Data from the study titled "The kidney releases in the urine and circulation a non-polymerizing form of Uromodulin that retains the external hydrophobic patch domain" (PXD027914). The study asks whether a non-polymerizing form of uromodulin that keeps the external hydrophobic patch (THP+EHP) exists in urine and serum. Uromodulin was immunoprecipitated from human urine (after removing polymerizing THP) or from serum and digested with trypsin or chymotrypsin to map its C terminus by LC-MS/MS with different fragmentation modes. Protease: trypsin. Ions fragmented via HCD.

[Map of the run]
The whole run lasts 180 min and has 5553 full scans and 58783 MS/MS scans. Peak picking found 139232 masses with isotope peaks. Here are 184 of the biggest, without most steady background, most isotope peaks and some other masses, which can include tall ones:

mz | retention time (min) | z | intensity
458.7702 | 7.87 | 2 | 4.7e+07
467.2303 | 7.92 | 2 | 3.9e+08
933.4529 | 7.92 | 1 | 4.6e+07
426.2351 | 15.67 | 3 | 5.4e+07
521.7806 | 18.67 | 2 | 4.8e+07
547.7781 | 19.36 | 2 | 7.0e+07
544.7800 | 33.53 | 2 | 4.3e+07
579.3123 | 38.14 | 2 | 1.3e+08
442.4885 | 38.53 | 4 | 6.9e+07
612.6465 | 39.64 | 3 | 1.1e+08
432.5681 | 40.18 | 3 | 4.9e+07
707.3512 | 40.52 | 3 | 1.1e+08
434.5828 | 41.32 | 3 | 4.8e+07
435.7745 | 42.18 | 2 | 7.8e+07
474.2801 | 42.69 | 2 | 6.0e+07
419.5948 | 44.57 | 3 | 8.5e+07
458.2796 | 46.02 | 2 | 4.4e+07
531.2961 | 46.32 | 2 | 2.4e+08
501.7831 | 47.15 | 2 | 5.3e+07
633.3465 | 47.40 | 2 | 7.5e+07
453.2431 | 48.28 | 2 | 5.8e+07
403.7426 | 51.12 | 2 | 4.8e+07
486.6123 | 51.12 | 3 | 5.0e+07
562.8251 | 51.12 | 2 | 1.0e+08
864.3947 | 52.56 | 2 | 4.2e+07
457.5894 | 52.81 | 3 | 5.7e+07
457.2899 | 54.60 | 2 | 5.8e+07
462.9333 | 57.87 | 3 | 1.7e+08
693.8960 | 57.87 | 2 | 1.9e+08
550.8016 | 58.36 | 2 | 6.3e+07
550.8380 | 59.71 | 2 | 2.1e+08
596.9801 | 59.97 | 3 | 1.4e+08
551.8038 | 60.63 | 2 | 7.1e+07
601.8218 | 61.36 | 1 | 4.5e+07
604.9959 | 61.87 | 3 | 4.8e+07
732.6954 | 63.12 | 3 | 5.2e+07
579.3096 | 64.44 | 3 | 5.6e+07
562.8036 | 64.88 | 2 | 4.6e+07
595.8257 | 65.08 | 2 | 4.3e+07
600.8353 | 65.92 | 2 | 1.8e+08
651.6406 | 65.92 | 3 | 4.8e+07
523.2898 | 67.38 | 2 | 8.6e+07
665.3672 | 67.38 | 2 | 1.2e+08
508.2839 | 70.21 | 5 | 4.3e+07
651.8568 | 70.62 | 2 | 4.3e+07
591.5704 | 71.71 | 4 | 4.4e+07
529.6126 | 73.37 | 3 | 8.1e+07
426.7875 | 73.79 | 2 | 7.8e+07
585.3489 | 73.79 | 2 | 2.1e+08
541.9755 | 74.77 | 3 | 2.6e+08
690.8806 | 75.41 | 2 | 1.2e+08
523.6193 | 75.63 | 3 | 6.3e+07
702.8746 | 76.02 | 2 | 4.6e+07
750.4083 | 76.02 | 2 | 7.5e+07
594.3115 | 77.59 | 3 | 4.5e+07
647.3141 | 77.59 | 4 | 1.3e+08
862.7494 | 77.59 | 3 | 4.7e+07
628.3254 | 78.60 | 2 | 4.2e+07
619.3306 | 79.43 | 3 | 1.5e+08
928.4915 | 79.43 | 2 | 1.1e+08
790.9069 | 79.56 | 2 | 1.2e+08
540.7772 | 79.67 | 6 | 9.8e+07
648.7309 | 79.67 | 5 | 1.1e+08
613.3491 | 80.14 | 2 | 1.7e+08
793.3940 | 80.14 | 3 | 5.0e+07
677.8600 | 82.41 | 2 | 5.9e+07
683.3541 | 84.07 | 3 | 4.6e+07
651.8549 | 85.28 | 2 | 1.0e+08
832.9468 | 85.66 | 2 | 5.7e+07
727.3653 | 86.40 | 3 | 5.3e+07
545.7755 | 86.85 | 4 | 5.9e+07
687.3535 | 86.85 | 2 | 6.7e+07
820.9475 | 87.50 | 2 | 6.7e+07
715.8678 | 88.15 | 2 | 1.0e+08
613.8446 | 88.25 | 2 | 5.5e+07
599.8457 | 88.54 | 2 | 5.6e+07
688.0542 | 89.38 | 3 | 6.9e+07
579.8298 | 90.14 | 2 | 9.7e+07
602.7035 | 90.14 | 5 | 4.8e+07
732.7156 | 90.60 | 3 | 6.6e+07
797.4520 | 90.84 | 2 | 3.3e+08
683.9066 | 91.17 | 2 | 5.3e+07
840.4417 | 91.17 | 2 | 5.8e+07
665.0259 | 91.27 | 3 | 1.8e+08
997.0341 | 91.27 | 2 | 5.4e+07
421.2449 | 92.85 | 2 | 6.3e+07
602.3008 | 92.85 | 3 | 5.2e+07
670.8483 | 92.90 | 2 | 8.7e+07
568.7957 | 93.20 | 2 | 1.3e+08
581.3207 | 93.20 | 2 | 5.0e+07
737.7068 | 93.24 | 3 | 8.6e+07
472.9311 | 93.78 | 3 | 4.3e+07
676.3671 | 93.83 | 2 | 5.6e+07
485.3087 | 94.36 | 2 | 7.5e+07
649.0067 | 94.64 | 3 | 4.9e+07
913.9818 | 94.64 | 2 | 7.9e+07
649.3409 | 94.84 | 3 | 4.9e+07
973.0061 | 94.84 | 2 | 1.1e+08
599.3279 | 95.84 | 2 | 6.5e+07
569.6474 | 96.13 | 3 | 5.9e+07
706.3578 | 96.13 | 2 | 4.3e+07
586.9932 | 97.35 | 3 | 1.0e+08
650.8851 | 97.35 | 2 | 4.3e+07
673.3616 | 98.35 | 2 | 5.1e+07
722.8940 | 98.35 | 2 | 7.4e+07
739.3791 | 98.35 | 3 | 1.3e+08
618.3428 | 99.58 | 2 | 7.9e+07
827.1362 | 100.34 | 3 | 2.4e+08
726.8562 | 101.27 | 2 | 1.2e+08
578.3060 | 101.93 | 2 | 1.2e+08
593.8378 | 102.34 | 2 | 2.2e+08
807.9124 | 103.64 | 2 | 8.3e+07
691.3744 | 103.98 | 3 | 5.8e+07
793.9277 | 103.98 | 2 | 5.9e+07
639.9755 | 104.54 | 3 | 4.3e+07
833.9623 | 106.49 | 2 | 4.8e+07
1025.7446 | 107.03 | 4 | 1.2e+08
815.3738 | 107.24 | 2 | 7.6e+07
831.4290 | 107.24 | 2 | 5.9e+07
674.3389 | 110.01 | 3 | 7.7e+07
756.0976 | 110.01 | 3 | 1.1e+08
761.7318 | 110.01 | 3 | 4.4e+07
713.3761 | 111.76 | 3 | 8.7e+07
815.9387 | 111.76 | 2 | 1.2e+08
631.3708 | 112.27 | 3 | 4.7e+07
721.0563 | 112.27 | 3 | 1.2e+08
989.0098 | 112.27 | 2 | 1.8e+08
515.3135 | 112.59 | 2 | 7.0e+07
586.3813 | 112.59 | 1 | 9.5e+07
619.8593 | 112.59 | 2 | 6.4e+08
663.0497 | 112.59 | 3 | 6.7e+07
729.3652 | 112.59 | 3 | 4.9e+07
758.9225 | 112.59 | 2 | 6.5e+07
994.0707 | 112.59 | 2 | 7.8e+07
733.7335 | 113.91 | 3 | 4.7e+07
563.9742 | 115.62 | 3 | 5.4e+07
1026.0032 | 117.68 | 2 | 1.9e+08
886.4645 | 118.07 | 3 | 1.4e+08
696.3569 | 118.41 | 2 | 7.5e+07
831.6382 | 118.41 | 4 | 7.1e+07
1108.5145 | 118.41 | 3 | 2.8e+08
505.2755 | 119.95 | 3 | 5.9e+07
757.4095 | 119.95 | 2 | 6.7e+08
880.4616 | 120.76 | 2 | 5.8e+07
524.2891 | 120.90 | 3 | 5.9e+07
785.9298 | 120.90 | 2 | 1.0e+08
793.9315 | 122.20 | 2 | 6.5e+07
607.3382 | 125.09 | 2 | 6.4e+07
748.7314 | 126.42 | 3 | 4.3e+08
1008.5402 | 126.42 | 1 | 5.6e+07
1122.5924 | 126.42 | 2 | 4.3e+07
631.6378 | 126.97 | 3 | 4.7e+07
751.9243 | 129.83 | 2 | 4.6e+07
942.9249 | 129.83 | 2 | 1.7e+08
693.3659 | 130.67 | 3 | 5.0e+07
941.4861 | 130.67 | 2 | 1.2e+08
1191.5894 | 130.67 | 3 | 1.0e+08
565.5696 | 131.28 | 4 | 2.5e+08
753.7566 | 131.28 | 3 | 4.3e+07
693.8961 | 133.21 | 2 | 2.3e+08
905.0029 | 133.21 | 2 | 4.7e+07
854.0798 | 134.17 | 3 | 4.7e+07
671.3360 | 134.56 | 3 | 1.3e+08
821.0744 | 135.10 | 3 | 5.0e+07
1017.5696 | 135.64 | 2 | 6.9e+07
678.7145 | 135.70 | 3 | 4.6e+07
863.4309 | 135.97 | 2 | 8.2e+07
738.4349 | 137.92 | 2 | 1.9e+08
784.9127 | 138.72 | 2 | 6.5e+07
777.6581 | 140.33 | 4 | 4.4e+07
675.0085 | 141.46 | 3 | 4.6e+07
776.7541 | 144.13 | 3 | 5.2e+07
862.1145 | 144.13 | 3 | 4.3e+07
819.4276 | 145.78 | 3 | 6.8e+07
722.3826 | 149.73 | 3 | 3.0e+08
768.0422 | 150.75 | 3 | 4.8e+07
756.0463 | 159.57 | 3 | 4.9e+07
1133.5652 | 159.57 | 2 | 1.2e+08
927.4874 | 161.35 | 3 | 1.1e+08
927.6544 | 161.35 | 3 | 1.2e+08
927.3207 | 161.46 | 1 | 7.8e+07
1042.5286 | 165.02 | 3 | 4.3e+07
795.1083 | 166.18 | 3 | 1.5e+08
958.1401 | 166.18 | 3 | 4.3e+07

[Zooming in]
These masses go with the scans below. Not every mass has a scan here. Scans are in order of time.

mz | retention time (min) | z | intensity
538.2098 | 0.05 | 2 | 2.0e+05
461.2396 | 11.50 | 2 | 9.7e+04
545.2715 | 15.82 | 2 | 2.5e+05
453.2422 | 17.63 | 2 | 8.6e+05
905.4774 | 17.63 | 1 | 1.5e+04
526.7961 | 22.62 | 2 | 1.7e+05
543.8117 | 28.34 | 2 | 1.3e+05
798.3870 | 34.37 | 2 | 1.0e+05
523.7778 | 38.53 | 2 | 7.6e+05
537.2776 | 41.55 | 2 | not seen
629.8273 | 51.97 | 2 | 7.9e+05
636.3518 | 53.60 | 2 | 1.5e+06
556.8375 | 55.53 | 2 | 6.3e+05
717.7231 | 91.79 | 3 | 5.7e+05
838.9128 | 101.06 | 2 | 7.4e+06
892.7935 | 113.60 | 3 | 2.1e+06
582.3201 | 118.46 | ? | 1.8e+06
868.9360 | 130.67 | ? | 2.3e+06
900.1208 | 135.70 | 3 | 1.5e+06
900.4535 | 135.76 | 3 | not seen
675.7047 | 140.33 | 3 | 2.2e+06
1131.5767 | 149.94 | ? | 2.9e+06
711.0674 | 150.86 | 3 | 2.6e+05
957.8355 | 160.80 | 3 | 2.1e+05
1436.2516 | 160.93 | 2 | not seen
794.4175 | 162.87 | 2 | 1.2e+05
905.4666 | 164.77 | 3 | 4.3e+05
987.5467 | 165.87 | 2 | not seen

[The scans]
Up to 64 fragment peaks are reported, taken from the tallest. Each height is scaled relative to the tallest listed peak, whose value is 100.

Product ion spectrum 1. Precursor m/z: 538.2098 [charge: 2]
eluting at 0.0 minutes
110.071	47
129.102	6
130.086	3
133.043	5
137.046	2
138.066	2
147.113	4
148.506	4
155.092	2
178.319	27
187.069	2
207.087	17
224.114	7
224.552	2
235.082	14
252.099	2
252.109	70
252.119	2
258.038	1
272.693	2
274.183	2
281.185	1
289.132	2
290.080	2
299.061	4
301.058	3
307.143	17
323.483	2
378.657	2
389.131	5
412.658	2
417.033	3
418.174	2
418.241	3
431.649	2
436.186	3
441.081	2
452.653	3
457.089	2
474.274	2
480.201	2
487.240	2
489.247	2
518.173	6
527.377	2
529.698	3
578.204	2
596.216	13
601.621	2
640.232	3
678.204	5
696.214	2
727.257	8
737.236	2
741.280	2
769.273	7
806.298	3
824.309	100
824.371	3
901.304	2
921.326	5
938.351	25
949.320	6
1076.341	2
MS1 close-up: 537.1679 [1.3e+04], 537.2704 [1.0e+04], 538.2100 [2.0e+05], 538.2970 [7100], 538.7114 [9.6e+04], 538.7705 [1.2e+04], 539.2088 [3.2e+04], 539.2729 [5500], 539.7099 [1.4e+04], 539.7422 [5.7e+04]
Match: HNPMC[+57.0215]EC[+57.0215]K
Estimated probability: 99%
Matched peaks:
m/z 110.071: Imm-H
m/z 129.102: y1-H2O
m/z 130.086: y1-NH3
m/z 133.043: Imm-C(cam)
m/z 147.113: y1
m/z 224.114: a2
m/z 235.082: b2-NH3
m/z 252.109: b2
m/z 289.132: y2-H2O
m/z 290.080: C[+57.0215]E internal
m/z 307.143: y2
m/z 389.131: PMC[+57.0215] internal
m/z 412.658: y6++
m/z 418.174: y3-H2O
m/z 436.186: y3
m/z 480.201: b4
m/z 518.173: PMC[+57.0215]E internal
m/z 529.698: precursor-NH3++
m/z 578.204: y4-H2O
m/z 596.216: y4
m/z 640.232: b5
m/z 678.204: PMC[+57.0215]EC[+57.0215] internal
m/z 727.257: y5
m/z 741.280: a6
m/z 769.273: b6
m/z 806.298: y6-H2O
m/z 824.309: y6
m/z 921.326: y7-NH3
m/z 938.351: y7

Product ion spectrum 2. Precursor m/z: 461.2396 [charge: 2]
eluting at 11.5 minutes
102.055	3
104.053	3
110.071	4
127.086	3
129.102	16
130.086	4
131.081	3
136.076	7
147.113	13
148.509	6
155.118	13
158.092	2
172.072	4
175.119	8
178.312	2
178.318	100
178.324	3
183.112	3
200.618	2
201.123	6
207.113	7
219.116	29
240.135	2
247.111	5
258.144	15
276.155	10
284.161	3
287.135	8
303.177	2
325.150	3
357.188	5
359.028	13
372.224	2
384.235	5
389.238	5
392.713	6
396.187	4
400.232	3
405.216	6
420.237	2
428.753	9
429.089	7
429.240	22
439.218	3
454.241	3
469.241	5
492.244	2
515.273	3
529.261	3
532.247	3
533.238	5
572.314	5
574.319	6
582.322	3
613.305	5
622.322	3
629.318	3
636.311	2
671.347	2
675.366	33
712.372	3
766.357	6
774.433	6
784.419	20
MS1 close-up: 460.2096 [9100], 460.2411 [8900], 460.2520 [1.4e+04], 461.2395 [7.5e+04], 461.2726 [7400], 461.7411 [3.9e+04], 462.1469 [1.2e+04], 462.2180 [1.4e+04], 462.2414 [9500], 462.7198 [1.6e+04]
Match: M[+15.9949]VTNAIEK
Estimated probability: 99%
Matched peaks:
m/z 102.055: Imm-E
m/z 104.053: Imm-M
m/z 129.102: y1-H2O
m/z 130.086: y1-NH3
m/z 147.113: y1
m/z 183.112: b2-CH4SO
m/z 219.116: a2
m/z 247.111: b2
m/z 258.144: y2-H2O
m/z 276.155: y2
m/z 284.161: b3-CH4SO
m/z 287.135: TNA internal
m/z 389.238: y3
m/z 429.240: precursor-CH4SO++
m/z 469.241: b5-CH4SO
m/z 533.238: b5
m/z 574.319: y5
m/z 582.322: b6-CH4SO
m/z 675.366: y6
m/z 774.433: y7

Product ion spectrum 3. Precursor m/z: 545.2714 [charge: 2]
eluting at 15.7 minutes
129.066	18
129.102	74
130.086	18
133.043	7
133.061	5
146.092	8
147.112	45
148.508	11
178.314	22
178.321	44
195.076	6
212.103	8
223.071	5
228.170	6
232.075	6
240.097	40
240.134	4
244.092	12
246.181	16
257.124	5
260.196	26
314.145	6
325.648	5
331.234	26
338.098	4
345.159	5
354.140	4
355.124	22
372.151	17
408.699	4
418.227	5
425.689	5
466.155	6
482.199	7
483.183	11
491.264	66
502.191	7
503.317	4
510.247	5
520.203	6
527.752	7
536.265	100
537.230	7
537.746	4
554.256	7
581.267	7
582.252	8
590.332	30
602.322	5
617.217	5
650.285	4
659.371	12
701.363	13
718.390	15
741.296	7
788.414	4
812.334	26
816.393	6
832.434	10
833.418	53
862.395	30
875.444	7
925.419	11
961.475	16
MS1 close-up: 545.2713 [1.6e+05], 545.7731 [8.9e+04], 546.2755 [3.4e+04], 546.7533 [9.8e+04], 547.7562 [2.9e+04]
Match: QQDQVC[+57.0215]ALK
Estimated probability: 99%
Matched peaks:
m/z 129.102: y1-H2O
m/z 130.086: y1-NH3
m/z 133.043: Imm-C(cam)
m/z 147.112: y1
m/z 232.075: C[+57.0215]A internal
m/z 240.097: b2-NH3
m/z 244.092: QD internal
m/z 257.124: b2
m/z 260.196: y2
m/z 331.234: y3
m/z 345.159: C[+57.0215]AL internal
m/z 354.140: b3-H2O
m/z 355.124: b3-NH3
m/z 372.151: b3
m/z 408.699: y7-NH3++
m/z 482.199: b4-H2O
m/z 483.183: b4-NH3
m/z 491.264: y4
m/z 536.265: precursor-H2O++
m/z 581.267: b5-H2O
m/z 582.252: b5-NH3
m/z 590.332: y5
m/z 701.363: y6-NH3
m/z 718.390: y6
m/z 741.296: b6-H2O
m/z 812.334: b7-H2O
m/z 816.393: y7-NH3
m/z 833.418: y7
m/z 925.419: b8-H2O
m/z 961.475: y8

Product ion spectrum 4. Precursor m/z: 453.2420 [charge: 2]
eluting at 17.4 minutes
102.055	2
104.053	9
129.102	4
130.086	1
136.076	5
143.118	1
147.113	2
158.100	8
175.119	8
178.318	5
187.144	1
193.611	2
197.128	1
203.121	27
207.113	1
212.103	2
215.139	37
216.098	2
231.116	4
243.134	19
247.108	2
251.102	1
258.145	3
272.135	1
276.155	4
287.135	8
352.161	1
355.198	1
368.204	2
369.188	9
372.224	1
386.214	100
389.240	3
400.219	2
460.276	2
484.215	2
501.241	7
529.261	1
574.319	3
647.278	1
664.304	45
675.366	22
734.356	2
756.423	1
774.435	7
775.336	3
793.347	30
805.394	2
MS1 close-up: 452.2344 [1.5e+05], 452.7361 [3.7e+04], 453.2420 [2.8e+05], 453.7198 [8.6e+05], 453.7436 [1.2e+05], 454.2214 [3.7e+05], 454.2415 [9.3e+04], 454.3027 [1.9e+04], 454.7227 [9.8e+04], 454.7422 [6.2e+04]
Compared with scan 2, the neutral mass is about 16.00 Da lighter. Shared peaks include scan 2's y1, y2, y3, y5, y6 and y7. Moved by the same mass: scan 2's b2 to 231.116.
Match: MVTNAIEK
Estimated probability: 99%
Matched peaks:
m/z 102.055: Imm-E
m/z 104.053: Imm-M
m/z 129.102: y1-H2O
m/z 130.086: y1-NH3
m/z 147.113: y1
m/z 203.121: a2
m/z 231.116: b2
m/z 258.145: y2-H2O
m/z 276.155: y2
m/z 287.135: TNA internal
m/z 389.240: y3
m/z 400.219: TNAI internal
m/z 460.276: y4
m/z 574.319: y5
m/z 675.366: y6
m/z 756.423: y7-H2O
m/z 774.435: y7

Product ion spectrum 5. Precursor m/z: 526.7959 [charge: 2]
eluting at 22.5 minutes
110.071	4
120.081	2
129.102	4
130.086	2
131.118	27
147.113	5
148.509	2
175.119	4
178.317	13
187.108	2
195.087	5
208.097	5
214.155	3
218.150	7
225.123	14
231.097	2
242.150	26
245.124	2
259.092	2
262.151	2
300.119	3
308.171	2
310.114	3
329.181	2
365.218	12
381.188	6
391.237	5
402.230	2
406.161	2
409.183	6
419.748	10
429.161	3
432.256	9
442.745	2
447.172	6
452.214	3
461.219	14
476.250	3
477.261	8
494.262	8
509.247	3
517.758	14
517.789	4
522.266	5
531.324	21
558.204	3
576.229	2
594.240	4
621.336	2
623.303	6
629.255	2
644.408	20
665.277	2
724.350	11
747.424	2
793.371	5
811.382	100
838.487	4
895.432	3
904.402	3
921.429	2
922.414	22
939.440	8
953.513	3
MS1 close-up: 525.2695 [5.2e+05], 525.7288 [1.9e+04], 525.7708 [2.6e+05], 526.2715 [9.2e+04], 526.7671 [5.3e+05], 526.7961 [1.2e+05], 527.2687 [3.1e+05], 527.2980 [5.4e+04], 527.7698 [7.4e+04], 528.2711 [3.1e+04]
Match: VDGHLVAVSR
Estimated probability: 99%
Matched peaks:
m/z 110.071: Imm-H
m/z 175.119: y1
m/z 187.108: a2
m/z 245.124: y2-NH3
m/z 262.151: y2
m/z 308.171: GHL internal
m/z 310.114: DGH internal
m/z 381.188: a4
m/z 391.237: y7++
m/z 409.183: b4
m/z 419.748: y8++
m/z 432.256: y4
m/z 477.261: y9++
m/z 517.789: precursor-H2O++
m/z 522.266: b5
m/z 531.324: y5
m/z 621.336: b6
m/z 644.408: y6
m/z 838.487: y8
m/z 953.513: y9

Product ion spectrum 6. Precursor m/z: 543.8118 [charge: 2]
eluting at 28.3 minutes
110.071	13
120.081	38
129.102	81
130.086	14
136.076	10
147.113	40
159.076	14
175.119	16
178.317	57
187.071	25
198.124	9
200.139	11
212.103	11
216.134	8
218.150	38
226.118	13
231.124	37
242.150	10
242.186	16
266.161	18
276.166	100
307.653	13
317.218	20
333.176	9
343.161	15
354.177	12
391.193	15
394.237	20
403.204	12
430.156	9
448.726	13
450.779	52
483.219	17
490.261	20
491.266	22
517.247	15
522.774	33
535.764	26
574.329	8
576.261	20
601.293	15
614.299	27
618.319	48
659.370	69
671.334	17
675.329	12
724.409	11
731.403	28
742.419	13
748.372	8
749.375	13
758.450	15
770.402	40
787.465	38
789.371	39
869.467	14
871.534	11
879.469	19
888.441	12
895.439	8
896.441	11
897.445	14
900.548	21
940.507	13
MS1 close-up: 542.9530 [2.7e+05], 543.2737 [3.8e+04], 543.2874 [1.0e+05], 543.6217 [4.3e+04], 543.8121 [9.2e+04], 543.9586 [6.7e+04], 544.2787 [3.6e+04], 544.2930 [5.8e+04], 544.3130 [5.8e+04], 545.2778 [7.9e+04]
Match: GELKDQVVAK
Estimated probability: 99%
Matched peaks:
m/z 129.102: y1-H2O
m/z 130.086: y1-NH3
m/z 147.113: y1
m/z 159.076: a2
m/z 187.071: b2
m/z 200.139: y2-H2O
m/z 218.150: y2
m/z 317.218: y3
m/z 343.161: DQV internal
m/z 394.237: y7++
m/z 450.779: y8++
m/z 659.370: y6
m/z 671.334: b6
m/z 770.402: b7
m/z 787.465: y7
m/z 869.467: b8
m/z 900.548: y8
m/z 940.507: b9

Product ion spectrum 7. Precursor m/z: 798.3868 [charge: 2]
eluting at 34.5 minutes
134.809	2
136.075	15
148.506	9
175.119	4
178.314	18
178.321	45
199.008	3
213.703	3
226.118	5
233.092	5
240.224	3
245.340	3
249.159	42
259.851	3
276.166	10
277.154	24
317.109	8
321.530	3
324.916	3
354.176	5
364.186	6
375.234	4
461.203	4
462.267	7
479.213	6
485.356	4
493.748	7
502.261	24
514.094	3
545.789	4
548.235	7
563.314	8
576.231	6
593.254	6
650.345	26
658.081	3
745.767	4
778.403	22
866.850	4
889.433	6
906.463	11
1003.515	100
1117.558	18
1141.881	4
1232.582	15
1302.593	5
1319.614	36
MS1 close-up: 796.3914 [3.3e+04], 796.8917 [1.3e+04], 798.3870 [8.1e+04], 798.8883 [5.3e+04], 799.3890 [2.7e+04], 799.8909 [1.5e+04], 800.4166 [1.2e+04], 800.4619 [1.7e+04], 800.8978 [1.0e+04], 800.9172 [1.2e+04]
Match: YLSDNPQQSTSVTR
Estimated probability: 99%
Matched peaks:
m/z 136.075: Imm-Y
m/z 175.119: y1
m/z 226.118: PQ internal
m/z 249.159: a2
m/z 276.166: y2
m/z 277.154: b2
m/z 317.109: SDN internal
m/z 354.176: PQQ internal
m/z 364.186: b3
m/z 375.234: y3
m/z 461.203: b4-H2O
m/z 462.267: y4
m/z 479.213: b4
m/z 493.748: y9-NH3++
m/z 502.261: y9++
m/z 563.314: y5
m/z 576.231: b5-NH3
m/z 593.254: b5
m/z 650.345: y6
m/z 778.403: y7
m/z 889.433: y8-NH3
m/z 906.463: y8
m/z 1003.515: y9
m/z 1117.558: y10
m/z 1232.582: y11
m/z 1302.593: b12-H2O
m/z 1319.614: y12

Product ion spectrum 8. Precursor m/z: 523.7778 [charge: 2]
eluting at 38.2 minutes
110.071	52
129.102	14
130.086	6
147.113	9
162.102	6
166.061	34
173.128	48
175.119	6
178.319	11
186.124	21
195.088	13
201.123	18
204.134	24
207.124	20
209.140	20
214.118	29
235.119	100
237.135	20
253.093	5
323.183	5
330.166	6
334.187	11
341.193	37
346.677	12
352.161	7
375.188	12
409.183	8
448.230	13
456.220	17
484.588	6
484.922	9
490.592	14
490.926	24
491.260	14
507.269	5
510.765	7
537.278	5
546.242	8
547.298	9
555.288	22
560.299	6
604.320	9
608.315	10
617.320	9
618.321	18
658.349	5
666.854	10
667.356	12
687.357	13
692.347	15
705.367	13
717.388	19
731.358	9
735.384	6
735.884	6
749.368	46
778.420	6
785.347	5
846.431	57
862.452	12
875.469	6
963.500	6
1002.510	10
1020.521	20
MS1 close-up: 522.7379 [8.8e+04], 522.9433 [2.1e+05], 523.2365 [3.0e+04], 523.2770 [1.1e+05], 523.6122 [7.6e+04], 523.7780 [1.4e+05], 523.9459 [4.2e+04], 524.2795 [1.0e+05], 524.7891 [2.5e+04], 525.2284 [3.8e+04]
Match: TVEVNLTDR
Estimated probability: 50%
Lower-ranked matches: TVEVDKAER (15%)
The evidence is split between these peptides.
Matched peaks for the first candidate:
m/z 173.128: a2
m/z 175.119: y1
m/z 201.123: b2
m/z 330.166: b3
m/z 618.321: y5
m/z 717.388: y6
m/z 846.431: y7

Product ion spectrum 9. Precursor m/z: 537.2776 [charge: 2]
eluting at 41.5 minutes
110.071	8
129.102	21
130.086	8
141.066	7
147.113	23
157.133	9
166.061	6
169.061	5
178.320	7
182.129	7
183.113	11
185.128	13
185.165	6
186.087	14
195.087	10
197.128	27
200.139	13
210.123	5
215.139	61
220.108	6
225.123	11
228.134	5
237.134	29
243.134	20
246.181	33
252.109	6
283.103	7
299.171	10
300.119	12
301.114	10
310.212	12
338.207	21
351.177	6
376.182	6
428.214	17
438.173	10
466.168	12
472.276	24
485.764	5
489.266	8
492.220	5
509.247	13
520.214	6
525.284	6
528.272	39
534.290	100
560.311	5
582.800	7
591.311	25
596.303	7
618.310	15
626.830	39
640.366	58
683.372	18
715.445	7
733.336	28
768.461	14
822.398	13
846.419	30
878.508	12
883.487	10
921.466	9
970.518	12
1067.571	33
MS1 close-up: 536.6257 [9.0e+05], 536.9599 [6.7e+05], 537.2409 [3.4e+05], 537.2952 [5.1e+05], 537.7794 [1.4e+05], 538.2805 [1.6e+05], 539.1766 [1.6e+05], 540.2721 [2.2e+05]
Match: QVLDELNDK
Estimated probability: 99%
Matched peaks:
m/z 129.102: y1-H2O
m/z 130.086: y1-NH3
m/z 147.113: y1
m/z 200.139: a2
m/z 210.123: b2-H2O
m/z 228.134: b2
m/z 376.182: y3
m/z 489.266: y4
m/z 528.272: precursor-H2O++
m/z 618.310: y5
m/z 733.336: y6
m/z 846.419: y7
Another precursor seems to contribute: ELIANPSDKPAPEVK, charge 3, m/z 536.63; its peaks: b2 243.134, y2 246.181, y4 472.276, y6 640.366, y7 768.461, y8 883.487, y9 970.518, y10 1067.571

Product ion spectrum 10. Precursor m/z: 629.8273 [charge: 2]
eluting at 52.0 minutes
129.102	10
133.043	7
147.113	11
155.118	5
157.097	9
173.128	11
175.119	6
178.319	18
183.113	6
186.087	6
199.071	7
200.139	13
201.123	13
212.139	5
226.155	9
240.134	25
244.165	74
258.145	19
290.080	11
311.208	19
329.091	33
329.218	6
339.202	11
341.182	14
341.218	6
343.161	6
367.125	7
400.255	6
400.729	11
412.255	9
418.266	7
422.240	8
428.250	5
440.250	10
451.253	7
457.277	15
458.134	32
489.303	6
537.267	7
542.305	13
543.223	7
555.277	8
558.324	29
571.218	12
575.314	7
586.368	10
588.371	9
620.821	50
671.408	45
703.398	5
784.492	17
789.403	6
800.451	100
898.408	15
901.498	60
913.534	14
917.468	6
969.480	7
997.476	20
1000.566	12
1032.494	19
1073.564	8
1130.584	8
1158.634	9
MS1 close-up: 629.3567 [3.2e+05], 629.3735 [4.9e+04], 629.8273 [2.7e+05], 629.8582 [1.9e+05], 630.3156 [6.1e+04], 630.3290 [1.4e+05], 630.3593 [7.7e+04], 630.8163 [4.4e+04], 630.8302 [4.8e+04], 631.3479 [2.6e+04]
Match: QGC[+57.0215]EILTGGVPK
Estimated probability: 99%
Matched peaks:
m/z 129.102: y1-H2O
m/z 133.043: Imm-C(cam)
m/z 147.113: y1
m/z 186.087: b2
m/z 226.155: y2-H2O
m/z 244.165: y2
m/z 290.080: C[+57.0215]E internal
m/z 329.091: b3-NH3
m/z 400.255: y4
m/z 440.250: y5-NH3
m/z 457.277: y5
m/z 458.134: b4-NH3
m/z 558.324: y6
m/z 571.218: b5-NH3
m/z 620.821: precursor-H2O++
m/z 671.408: y7
m/z 784.492: y8
m/z 898.408: b9-H2O
m/z 913.534: y9
m/z 997.476: b10-H2O
m/z 1073.564: y10
m/z 1130.584: y11
Another precursor seems to contribute: VGTVTPDVATAVK, charge 2, m/z 629.36; its peaks: b2 157.097, b3 258.145, y4 418.266, y5 489.303, y6 588.371, y7 703.398, y8 800.451, y9 901.498, y10 1000.566, y12 1158.634

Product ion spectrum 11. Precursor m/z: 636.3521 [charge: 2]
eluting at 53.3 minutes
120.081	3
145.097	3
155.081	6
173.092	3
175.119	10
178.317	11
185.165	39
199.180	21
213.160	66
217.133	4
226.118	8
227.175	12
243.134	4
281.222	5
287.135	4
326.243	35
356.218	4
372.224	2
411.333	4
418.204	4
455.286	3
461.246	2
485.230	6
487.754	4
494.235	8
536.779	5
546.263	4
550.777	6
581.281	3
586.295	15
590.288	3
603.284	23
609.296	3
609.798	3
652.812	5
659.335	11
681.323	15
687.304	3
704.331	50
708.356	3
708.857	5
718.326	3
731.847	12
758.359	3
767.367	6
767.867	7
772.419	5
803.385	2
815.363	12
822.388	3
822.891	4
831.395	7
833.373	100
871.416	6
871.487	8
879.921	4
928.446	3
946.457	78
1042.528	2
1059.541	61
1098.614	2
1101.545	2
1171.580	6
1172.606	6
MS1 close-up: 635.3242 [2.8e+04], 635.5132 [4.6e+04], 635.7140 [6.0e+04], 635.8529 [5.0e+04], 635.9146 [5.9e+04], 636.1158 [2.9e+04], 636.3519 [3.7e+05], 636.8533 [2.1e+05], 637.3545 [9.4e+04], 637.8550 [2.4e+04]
Match: VLLIETGQQDR
Estimated probability: 70%
Lower-ranked matches: VLLLETGQQDR (30%)
Leucine and isoleucine cannot be told apart here.
Matched peaks for the first candidate:
m/z 175.119: y1
m/z 185.165: a2
m/z 199.180: LL-CO internal
m/z 213.160: b2
m/z 227.175: LL internal
m/z 243.134: IE internal
m/z 287.135: TGQ internal
m/z 326.243: b3
m/z 356.218: LIE internal
m/z 418.204: y3
m/z 546.263: y4
m/z 603.284: y5
m/z 687.304: y6-NH3
m/z 704.331: y6
m/z 815.363: y7-H2O
m/z 833.373: y7
m/z 928.446: y8-H2O
m/z 946.457: y8
m/z 1059.541: y9
Another precursor seems to contribute: VETHNHPTAIAPFPGAATGSGGEIRDEGATGR, charge 5, m/z 635.51; its peaks: y5 461.246, y6 590.288, b6 718.326, b11 1171.580

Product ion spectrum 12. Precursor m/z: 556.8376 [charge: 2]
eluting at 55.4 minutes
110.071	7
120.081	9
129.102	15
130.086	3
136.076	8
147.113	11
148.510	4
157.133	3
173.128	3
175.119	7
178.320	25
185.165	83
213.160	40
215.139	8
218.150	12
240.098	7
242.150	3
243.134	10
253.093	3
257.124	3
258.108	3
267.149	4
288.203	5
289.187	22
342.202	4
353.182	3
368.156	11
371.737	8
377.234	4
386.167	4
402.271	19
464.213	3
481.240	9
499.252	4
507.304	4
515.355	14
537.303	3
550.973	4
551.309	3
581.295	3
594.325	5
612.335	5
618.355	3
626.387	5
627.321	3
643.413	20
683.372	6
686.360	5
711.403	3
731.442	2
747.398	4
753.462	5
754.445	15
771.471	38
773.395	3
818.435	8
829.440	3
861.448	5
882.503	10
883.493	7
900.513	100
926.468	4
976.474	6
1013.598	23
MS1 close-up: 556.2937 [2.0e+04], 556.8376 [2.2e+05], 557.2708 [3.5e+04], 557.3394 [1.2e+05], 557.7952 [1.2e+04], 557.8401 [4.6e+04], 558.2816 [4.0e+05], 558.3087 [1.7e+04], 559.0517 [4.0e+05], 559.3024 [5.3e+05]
Match: VLEQQLLAAK
Estimated probability: 99%
Matched peaks:
m/z 129.102: y1-H2O
m/z 130.086: y1-NH3
m/z 147.113: y1
m/z 185.165: a2
m/z 213.160: b2
m/z 215.139: LE-CO internal
m/z 218.150: y2
m/z 240.098: EQ-H2O internal
m/z 242.150: QL internal
m/z 243.134: LE internal
m/z 257.124: QQ internal
m/z 258.108: EQ internal
m/z 289.187: y3
m/z 342.202: b3
m/z 368.156: EQQ-H2O internal
m/z 386.167: EQQ internal
m/z 402.271: y4
m/z 499.252: LEQQ internal
m/z 507.304: y9++
m/z 515.355: y5
m/z 581.295: b5-NH3
m/z 626.387: y6-NH3
m/z 643.413: y6
m/z 711.403: b6
m/z 754.445: y7-NH3
m/z 771.471: y7
m/z 882.503: y8-H2O
m/z 883.493: y8-NH3
m/z 900.513: y8
m/z 1013.598: y9

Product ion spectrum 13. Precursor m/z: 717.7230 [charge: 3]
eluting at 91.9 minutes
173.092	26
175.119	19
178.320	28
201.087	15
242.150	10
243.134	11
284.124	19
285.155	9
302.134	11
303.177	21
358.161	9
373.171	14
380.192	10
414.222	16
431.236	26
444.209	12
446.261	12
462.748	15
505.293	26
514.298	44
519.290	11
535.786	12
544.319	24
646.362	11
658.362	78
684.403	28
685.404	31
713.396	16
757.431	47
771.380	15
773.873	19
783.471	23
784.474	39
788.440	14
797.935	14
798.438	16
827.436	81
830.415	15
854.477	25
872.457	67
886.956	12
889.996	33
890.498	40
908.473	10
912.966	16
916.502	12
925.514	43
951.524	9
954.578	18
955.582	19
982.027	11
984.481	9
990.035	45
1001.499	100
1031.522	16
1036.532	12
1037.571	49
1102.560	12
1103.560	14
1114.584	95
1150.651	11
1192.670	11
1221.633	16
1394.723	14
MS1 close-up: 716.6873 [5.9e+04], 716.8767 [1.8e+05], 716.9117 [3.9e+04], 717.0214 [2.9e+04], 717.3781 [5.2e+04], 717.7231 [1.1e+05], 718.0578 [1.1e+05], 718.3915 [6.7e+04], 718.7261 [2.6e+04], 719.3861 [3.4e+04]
Match: ATEAAIRNPLLEDVNLQGAR
Estimated probability: 99%
Matched peaks:
m/z 173.092: b2
m/z 175.119: y1
m/z 201.087: EA internal
m/z 242.150: LQ internal
m/z 243.134: LE internal
m/z 284.124: b3-H2O
m/z 302.134: b3
m/z 303.177: y3
m/z 358.161: LED internal
m/z 373.171: b4
m/z 414.222: b8++
m/z 431.236: y4
m/z 444.209: b5
m/z 462.748: b9++
m/z 519.290: b10++
m/z 544.319: y5
m/z 658.362: y6
m/z 713.396: b7
m/z 757.431: y7
m/z 797.935: y14++
m/z 798.438: y14++ 13C
m/z 827.436: b8
m/z 854.477: y15++
m/z 872.457: y8
m/z 889.996: y16++
m/z 890.498: y16++ 13C
m/z 916.502: y17-H2O++
m/z 925.514: y17++
m/z 984.481: y9-NH3
m/z 990.035: y18++
m/z 1001.499: y9
m/z 1037.571: b10
m/z 1114.584: y10
m/z 1150.651: b11
m/z 1394.723: b13

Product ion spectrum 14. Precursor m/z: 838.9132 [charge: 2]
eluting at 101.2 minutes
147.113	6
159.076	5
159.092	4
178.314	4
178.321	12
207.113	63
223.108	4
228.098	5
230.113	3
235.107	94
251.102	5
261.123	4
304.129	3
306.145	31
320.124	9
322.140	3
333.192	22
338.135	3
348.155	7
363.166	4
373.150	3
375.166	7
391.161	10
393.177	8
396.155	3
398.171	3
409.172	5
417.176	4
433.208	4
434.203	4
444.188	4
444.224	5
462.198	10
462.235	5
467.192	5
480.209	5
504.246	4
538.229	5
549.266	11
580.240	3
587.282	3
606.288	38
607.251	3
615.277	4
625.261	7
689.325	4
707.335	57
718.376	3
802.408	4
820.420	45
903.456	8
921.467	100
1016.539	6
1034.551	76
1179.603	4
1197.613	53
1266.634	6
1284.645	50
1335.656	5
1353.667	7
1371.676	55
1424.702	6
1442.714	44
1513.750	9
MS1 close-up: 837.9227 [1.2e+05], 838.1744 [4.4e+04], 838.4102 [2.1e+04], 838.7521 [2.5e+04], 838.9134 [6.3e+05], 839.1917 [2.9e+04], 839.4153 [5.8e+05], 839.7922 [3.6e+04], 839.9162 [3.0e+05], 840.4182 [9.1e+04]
Match: unidentified

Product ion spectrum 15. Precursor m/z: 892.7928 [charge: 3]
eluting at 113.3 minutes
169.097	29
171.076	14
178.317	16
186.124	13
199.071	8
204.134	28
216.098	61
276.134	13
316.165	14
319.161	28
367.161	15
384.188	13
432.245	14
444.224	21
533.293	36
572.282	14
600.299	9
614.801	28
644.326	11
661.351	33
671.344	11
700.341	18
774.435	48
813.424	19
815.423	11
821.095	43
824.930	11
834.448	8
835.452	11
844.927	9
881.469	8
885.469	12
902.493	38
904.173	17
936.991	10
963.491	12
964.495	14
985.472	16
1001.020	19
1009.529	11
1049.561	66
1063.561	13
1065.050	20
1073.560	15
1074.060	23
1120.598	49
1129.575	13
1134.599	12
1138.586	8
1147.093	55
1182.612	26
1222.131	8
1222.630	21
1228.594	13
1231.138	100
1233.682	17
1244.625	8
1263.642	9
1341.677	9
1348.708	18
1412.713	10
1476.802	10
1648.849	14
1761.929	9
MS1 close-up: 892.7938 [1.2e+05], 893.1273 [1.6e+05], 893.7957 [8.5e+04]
Match: TNPAFQQQLGDKDLAFQLQTLDGK
Estimated probability: 99%
Matched peaks:
m/z 169.097: PA internal
m/z 186.124: y2-H2O
m/z 199.071: b2-NH3
m/z 204.134: y2
m/z 216.098: b2
m/z 276.134: FQ internal
m/z 316.165: PAF internal
m/z 319.161: y3
m/z 367.161: b4-NH3
m/z 384.188: b4
m/z 432.245: y4
m/z 444.224: PAFQ internal
m/z 533.293: y5
m/z 572.282: PAFQQ internal
m/z 644.326: y6-NH3
m/z 661.351: y6
m/z 700.341: PAFQQQ internal
m/z 774.435: y7
m/z 821.095: y22+++
m/z 824.930: y15++
m/z 881.469: y16++
m/z 885.469: y8-NH3
m/z 902.493: y8
m/z 936.991: y17-NH3++
m/z 1001.020: y18-NH3++
m/z 1009.529: y18++
m/z 1049.561: y9
m/z 1065.050: y19-NH3++
m/z 1073.560: y19++
m/z 1074.060: y19++ 13C
m/z 1120.598: y10
m/z 1138.586: y20-NH3++
m/z 1147.093: y20++
m/z 1182.612: y21++
m/z 1222.131: y22-H2O++
m/z 1222.630: y22-NH3++
m/z 1231.138: y22++
m/z 1233.682: y11
m/z 1348.708: y12
m/z 1476.802: y13
m/z 1648.849: y15
m/z 1761.929: y16

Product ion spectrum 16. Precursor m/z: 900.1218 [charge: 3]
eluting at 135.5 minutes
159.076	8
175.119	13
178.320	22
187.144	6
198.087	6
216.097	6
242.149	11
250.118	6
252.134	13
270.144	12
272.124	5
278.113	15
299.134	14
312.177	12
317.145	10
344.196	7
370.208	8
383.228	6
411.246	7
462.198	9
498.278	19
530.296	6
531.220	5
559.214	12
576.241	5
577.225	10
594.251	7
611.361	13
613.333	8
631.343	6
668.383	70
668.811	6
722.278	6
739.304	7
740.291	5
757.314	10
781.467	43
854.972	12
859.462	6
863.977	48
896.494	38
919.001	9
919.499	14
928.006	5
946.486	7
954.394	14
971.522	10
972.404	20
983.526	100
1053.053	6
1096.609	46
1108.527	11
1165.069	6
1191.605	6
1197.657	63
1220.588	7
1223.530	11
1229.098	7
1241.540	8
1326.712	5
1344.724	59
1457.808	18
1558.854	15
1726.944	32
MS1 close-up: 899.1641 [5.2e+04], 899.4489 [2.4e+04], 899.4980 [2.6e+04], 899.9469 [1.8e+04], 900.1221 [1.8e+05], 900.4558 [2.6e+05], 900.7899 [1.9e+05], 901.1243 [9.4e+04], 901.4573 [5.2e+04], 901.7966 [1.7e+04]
Match: ASGTYNYSQPATLFTLSDIGLSVHR
Estimated probability: 99%
Matched peaks:
m/z 159.076: b2
m/z 175.119: y1
m/z 198.087: b3-H2O
m/z 216.097: b3
m/z 250.118: YN-CO internal
m/z 252.134: PAT-H2O internal
m/z 270.144: PAT internal
m/z 278.113: YN internal
m/z 299.134: b4-H2O
m/z 312.177: y2
m/z 317.145: b4
m/z 383.228: PATL internal
m/z 411.246: y3
m/z 462.198: b5-H2O
m/z 498.278: y4
m/z 530.296: PATLF internal
m/z 576.241: b6-H2O
m/z 577.225: b6-NH3
m/z 594.251: b6
m/z 611.361: y5
m/z 631.343: PATLFT internal
m/z 668.383: y6
m/z 739.304: b7-H2O
m/z 740.291: b7-NH3
m/z 757.314: b7
m/z 781.467: y7
m/z 854.972: y16-H2O++
m/z 863.977: y16++
m/z 896.494: y8
m/z 919.001: y17-H2O++
m/z 919.499: y17-NH3++
m/z 928.006: y17++
m/z 954.394: b9-H2O
m/z 971.522: y18++
m/z 972.404: b9
m/z 983.526: y9
m/z 1053.053: y19++
m/z 1096.609: y10
m/z 1191.605: y21++
m/z 1197.657: y11
m/z 1223.530: b12-H2O
m/z 1241.540: b12
m/z 1326.712: y12-H2O
m/z 1344.724: y12
m/z 1457.808: y13
m/z 1558.854: y14
m/z 1726.944: y16

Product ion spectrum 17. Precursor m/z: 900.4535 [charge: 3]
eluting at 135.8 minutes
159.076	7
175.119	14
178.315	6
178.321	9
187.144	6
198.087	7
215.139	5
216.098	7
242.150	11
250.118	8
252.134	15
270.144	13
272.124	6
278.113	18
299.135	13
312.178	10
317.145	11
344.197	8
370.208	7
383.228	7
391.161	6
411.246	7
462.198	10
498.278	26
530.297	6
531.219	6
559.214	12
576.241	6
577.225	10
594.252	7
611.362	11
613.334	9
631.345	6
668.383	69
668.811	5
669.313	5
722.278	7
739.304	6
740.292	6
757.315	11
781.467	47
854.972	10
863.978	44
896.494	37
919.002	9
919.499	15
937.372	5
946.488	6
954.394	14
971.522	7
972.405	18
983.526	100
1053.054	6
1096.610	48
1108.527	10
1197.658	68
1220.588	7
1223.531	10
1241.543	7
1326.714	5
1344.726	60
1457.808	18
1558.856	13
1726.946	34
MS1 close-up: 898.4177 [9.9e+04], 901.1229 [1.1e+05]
Match: ASGTYNYSQPATLFTLSDIGLSVHR isolated at M+1
Estimated probability: 99%
Matched peaks:
m/z 159.076: b2
m/z 175.119: y1
m/z 187.144: TL-CO internal
m/z 198.087: b3-H2O
m/z 215.139: TL internal
m/z 216.098: b3
m/z 250.118: YN-CO internal
m/z 252.134: PAT-H2O internal
m/z 270.144: PAT internal
m/z 278.113: YN internal
m/z 299.135: b4-H2O
m/z 312.178: y2
m/z 317.145: b4
m/z 383.228: PATL internal
m/z 411.246: y3
m/z 462.198: b5-H2O
m/z 498.278: y4
m/z 530.297: PATLF internal
m/z 576.241: b6-H2O
m/z 577.225: b6-NH3
m/z 594.252: b6
m/z 611.362: y5
m/z 631.345: PATLFT internal
m/z 668.383: y6
m/z 739.304: b7-H2O
m/z 740.292: b7-NH3
m/z 757.315: b7
m/z 781.467: y7
m/z 854.972: y16-H2O++
m/z 863.978: y16++
m/z 896.494: y8
m/z 919.002: y17-H2O++
m/z 919.499: y17-NH3++
m/z 954.394: b9-H2O
m/z 971.522: y18++
m/z 972.405: b9
m/z 983.526: y9
m/z 1053.054: y19++
m/z 1096.610: y10
m/z 1197.658: y11
m/z 1223.531: b12-H2O
m/z 1241.543: b12
m/z 1326.714: y12-H2O
m/z 1344.726: y12
m/z 1457.808: y13
m/z 1558.856: y14
m/z 1726.946: y16

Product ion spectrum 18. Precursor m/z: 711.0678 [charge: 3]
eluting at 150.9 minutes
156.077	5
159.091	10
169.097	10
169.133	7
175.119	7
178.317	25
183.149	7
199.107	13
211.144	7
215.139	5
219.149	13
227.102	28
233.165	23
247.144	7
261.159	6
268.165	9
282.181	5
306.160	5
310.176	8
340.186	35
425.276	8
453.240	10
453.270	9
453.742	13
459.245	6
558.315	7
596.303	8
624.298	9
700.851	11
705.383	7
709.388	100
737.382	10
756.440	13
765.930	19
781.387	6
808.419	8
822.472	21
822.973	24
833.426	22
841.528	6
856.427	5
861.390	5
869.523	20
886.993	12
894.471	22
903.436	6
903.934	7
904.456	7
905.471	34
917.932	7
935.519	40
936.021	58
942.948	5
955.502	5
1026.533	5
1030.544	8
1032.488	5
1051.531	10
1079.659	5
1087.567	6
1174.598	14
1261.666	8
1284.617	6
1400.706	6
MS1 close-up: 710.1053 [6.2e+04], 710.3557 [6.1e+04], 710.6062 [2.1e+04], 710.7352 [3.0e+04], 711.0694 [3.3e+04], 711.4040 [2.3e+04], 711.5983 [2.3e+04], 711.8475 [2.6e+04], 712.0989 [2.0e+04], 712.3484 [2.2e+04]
Match: FIPELLPLFAPNVNSFRR isolated at M+1
Estimated probability: 90%
Matched peaks:
m/z 175.119: y1
m/z 233.165: a2
m/z 261.159: b2
m/z 340.186: y5++
m/z 453.270: IPEL internal
m/z 709.388: y12++
m/z 765.930: y13++
m/z 822.472: y14++
m/z 822.973: y14++ 13C
m/z 886.993: y15++
m/z 935.519: y16++
m/z 936.021: y16++ 13C

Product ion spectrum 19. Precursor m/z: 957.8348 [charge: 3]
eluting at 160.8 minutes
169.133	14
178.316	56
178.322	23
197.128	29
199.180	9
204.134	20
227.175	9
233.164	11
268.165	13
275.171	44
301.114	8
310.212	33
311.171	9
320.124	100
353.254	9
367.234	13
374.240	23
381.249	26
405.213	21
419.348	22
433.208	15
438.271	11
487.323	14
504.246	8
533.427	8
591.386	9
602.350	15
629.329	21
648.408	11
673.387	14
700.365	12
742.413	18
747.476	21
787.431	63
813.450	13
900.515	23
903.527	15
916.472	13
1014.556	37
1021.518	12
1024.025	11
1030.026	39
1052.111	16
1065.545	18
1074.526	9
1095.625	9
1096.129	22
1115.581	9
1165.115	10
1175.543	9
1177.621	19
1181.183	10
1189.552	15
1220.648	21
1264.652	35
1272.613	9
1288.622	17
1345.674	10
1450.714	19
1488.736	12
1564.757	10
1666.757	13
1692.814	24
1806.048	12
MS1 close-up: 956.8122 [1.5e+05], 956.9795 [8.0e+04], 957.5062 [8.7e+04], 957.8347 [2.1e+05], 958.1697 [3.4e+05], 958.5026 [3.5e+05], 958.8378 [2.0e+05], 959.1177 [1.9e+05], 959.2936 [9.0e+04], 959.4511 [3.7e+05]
Match: GDFIPVIAPIGVGANGESYNINADLVAGK
Estimated probability: 99%
Matched peaks:
m/z 169.133: PV-CO internal
m/z 197.128: PV internal
m/z 204.134: y2
m/z 268.165: PIG internal
m/z 275.171: y3
m/z 301.114: NGE internal
m/z 310.212: IPV internal
m/z 320.124: b3
m/z 367.234: PIGV internal
m/z 374.240: y4
m/z 381.249: PVIA internal
m/z 405.213: a4
m/z 433.208: b4
m/z 487.323: y5
m/z 591.386: PVIAPI internal
m/z 602.350: y6
m/z 629.329: b6
m/z 673.387: y7
m/z 742.413: b7
m/z 787.431: y8
m/z 813.450: b8
m/z 900.515: y9
m/z 1014.556: y10
m/z 1021.518: y21-NH3++
m/z 1030.026: y21++
m/z 1065.545: y22++
m/z 1177.621: y11
m/z 1264.652: y12
m/z 1450.714: y14
m/z 1564.757: y15
m/z 1692.814: y17

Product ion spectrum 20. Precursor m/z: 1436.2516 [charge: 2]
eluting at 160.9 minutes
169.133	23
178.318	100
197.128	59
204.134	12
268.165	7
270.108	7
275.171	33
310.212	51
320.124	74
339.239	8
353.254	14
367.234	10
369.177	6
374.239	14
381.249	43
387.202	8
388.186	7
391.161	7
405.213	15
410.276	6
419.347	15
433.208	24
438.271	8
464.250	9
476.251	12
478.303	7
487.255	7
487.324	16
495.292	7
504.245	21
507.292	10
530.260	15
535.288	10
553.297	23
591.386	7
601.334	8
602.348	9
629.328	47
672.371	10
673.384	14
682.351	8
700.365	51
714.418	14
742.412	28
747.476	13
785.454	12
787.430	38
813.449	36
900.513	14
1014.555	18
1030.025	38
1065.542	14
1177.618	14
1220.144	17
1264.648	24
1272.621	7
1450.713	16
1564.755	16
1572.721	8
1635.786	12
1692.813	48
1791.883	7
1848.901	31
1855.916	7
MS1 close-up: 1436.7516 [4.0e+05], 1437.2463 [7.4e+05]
Same neutral mass as scan 19, in a different charge state and at about the same time. The peaks in common include that scan's y10, y11, y12, y14, y15, y17, y21++ and y22++.
Match: GDFIPVIAPIGVGANGESYNINADLVAGK
Estimated probability: 99%
Matched peaks:
m/z 169.133: PV-CO internal
m/z 197.128: PV internal
m/z 204.134: y2
m/z 268.165: PIG internal
m/z 275.171: y3
m/z 310.212: IPV internal
m/z 320.124: b3
m/z 367.234: PIGV internal
m/z 374.239: y4
m/z 381.249: PVIA internal
m/z 405.213: a4
m/z 433.208: b4
m/z 478.303: PVIAP internal
m/z 487.324: y5
m/z 495.292: PIGVGA internal
m/z 530.260: b5
m/z 591.386: PVIAPI internal
m/z 601.334: a6
m/z 602.348: y6
m/z 629.328: b6
m/z 673.384: y7
m/z 714.418: a7
m/z 742.412: b7
m/z 785.454: a8
m/z 787.430: y8
m/z 813.449: b8
m/z 900.513: y9
m/z 1014.555: y10
m/z 1030.025: y21++
m/z 1065.542: y22++
m/z 1177.618: y11
m/z 1220.144: y25++
m/z 1264.648: y12
m/z 1450.713: y14
m/z 1564.755: y15
m/z 1635.786: y16
m/z 1692.813: y17
m/z 1791.883: y18
m/z 1848.901: y19

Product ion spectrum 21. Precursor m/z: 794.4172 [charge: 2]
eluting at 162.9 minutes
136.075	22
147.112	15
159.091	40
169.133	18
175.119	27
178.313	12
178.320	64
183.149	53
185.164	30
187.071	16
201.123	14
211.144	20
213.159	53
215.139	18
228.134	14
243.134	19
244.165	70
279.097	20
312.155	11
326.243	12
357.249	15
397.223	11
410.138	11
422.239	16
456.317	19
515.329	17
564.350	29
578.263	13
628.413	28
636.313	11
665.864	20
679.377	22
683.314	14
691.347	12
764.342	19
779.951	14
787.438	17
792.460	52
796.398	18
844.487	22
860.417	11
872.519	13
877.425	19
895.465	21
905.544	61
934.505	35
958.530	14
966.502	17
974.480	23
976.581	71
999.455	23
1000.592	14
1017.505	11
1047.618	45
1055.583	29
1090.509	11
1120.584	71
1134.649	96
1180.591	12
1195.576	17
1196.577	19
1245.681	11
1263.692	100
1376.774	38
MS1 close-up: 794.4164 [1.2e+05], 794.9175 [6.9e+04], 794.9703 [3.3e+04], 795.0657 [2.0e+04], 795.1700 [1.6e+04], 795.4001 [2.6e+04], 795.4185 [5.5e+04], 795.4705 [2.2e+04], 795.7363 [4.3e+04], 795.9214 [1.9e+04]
Match: EGAPIWFDMLAIPK
Estimated probability: 99%
Matched peaks:
m/z 147.112: y1
m/z 159.091: Imm-W
m/z 187.071: b2
m/z 244.165: y2
m/z 357.249: y3
m/z 636.313: b6-H2O
m/z 665.864: y11++
m/z 787.438: y7
m/z 934.505: y8
m/z 1120.584: y9
Another precursor seems to contribute: VLIESAAIIDYLIR, charge 2, m/z 794.97; its peaks: y1 175.119, b2 213.159, b3 326.243, y4 564.350, y5 679.377, y6 792.460, y7 905.544, y8 976.581, y9 1047.618, y10 1134.649, y11 1263.692, y12 1376.774

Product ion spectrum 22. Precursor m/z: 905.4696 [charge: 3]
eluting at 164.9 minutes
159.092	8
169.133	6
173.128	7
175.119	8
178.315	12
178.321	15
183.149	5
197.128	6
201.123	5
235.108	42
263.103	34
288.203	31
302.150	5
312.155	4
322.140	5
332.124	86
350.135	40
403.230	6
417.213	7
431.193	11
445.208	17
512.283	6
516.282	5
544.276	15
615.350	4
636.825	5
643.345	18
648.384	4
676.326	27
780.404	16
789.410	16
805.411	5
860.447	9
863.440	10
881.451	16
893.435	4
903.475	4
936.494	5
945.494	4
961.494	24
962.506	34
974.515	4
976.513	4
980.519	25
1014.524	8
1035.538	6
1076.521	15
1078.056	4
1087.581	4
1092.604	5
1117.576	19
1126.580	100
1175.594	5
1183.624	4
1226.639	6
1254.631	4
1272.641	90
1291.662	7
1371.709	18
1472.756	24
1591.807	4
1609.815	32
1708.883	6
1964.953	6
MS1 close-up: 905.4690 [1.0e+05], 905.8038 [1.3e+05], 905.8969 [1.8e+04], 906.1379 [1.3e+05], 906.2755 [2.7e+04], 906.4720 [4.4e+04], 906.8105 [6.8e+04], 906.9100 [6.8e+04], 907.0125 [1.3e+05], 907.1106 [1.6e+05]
Match: DFSIPGFELVHTVPVDTALGTDDLR
Estimated probability: 90%
Matched peaks:
m/z 169.133: VP-CO internal
m/z 173.128: SI-CO internal
m/z 175.119: y1
m/z 197.128: VP internal
m/z 201.123: SI internal
m/z 235.108: a2
m/z 263.103: b2
m/z 288.203: y2
m/z 302.150: PGF internal
m/z 312.155: PVD internal
m/z 322.140: a3
m/z 332.124: b3-H2O
m/z 350.135: b3
m/z 403.230: y3
m/z 431.193: PGFE internal
m/z 445.208: b4-H2O
m/z 544.276: PGFEL internal
m/z 636.825: y12++
m/z 643.345: PGFELV internal
m/z 676.326: y6
m/z 789.410: y7
m/z 805.411: y15++
m/z 860.447: y8
m/z 961.494: y9
m/z 1076.521: y10
m/z 1078.056: y20++
m/z 1117.576: y21-H2O++
m/z 1126.580: y21++
m/z 1175.594: y11
m/z 1226.639: y23++
m/z 1254.631: y12-H2O
m/z 1272.641: y12
m/z 1291.662: y24-NH3++
m/z 1371.709: y13
m/z 1472.756: y14
m/z 1591.807: y15-H2O
m/z 1609.815: y15
m/z 1708.883: y16

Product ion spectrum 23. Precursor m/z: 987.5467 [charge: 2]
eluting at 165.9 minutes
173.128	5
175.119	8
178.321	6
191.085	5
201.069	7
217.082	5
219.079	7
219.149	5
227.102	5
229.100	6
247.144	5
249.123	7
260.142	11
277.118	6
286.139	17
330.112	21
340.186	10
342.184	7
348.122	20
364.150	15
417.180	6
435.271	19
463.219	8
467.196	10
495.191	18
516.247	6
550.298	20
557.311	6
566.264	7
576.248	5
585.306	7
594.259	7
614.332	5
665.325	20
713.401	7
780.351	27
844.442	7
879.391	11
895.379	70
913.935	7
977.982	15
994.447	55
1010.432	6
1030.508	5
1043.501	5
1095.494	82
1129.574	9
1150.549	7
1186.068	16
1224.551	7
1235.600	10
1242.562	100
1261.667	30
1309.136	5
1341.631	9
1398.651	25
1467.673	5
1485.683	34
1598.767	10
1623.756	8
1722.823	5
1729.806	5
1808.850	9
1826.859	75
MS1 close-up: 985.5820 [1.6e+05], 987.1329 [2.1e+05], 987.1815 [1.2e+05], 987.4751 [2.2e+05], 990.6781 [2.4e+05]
Match: FIPELLPLFAPNVNSFR
Estimated probability: 40%
Matched peaks:
m/z 175.119: y1
m/z 1261.667: y11

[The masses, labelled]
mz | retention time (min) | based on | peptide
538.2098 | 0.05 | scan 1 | HNPMC[+57.0215]EC[+57.0215]K
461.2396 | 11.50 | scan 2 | M[+15.9949]VTNAIEK
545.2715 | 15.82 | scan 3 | QQDQVC[+57.0215]ALK
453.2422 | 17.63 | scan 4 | MVTNAIEK
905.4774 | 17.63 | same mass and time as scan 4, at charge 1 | MVTNAIEK
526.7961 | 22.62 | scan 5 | VDGHLVAVSR
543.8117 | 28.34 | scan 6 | GELKDQVVAK
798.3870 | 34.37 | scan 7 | YLSDNPQQSTSVTR
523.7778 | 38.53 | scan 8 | TVEVNLTDR (only a guess)
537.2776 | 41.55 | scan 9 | QVLDELNDK
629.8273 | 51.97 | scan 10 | QGC[+57.0215]EILTGGVPK
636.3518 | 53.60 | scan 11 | VLLIETGQQDR (I or L uncertain)
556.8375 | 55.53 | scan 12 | VLEQQLLAAK
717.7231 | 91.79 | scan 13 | ATEAAIRNPLLEDVNLQGAR
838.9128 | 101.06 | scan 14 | unknown
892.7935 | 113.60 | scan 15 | TNPAFQQQLGDKDLAFQLQTLDGK
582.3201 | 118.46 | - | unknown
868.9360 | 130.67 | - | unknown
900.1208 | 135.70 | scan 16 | ASGTYNYSQPATLFTLSDIGLSVHR
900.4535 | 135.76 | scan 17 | ASGTYNYSQPATLFTLSDIGLSVHR isolated at M+1
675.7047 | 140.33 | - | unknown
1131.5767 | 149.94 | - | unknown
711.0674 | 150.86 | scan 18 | FIPELLPLFAPNVNSFRR isolated at M+1
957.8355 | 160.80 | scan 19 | GDFIPVIAPIGVGANGESYNINADLVAGK
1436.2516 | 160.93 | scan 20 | GDFIPVIAPIGVGANGESYNINADLVAGK
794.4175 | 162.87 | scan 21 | EGAPIWFDMLAIPK
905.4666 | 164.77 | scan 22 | DFSIPGFELVHTVPVDTALGTDDLR
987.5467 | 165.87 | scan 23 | FIPELLPLFAPNVNSFR (only a guess)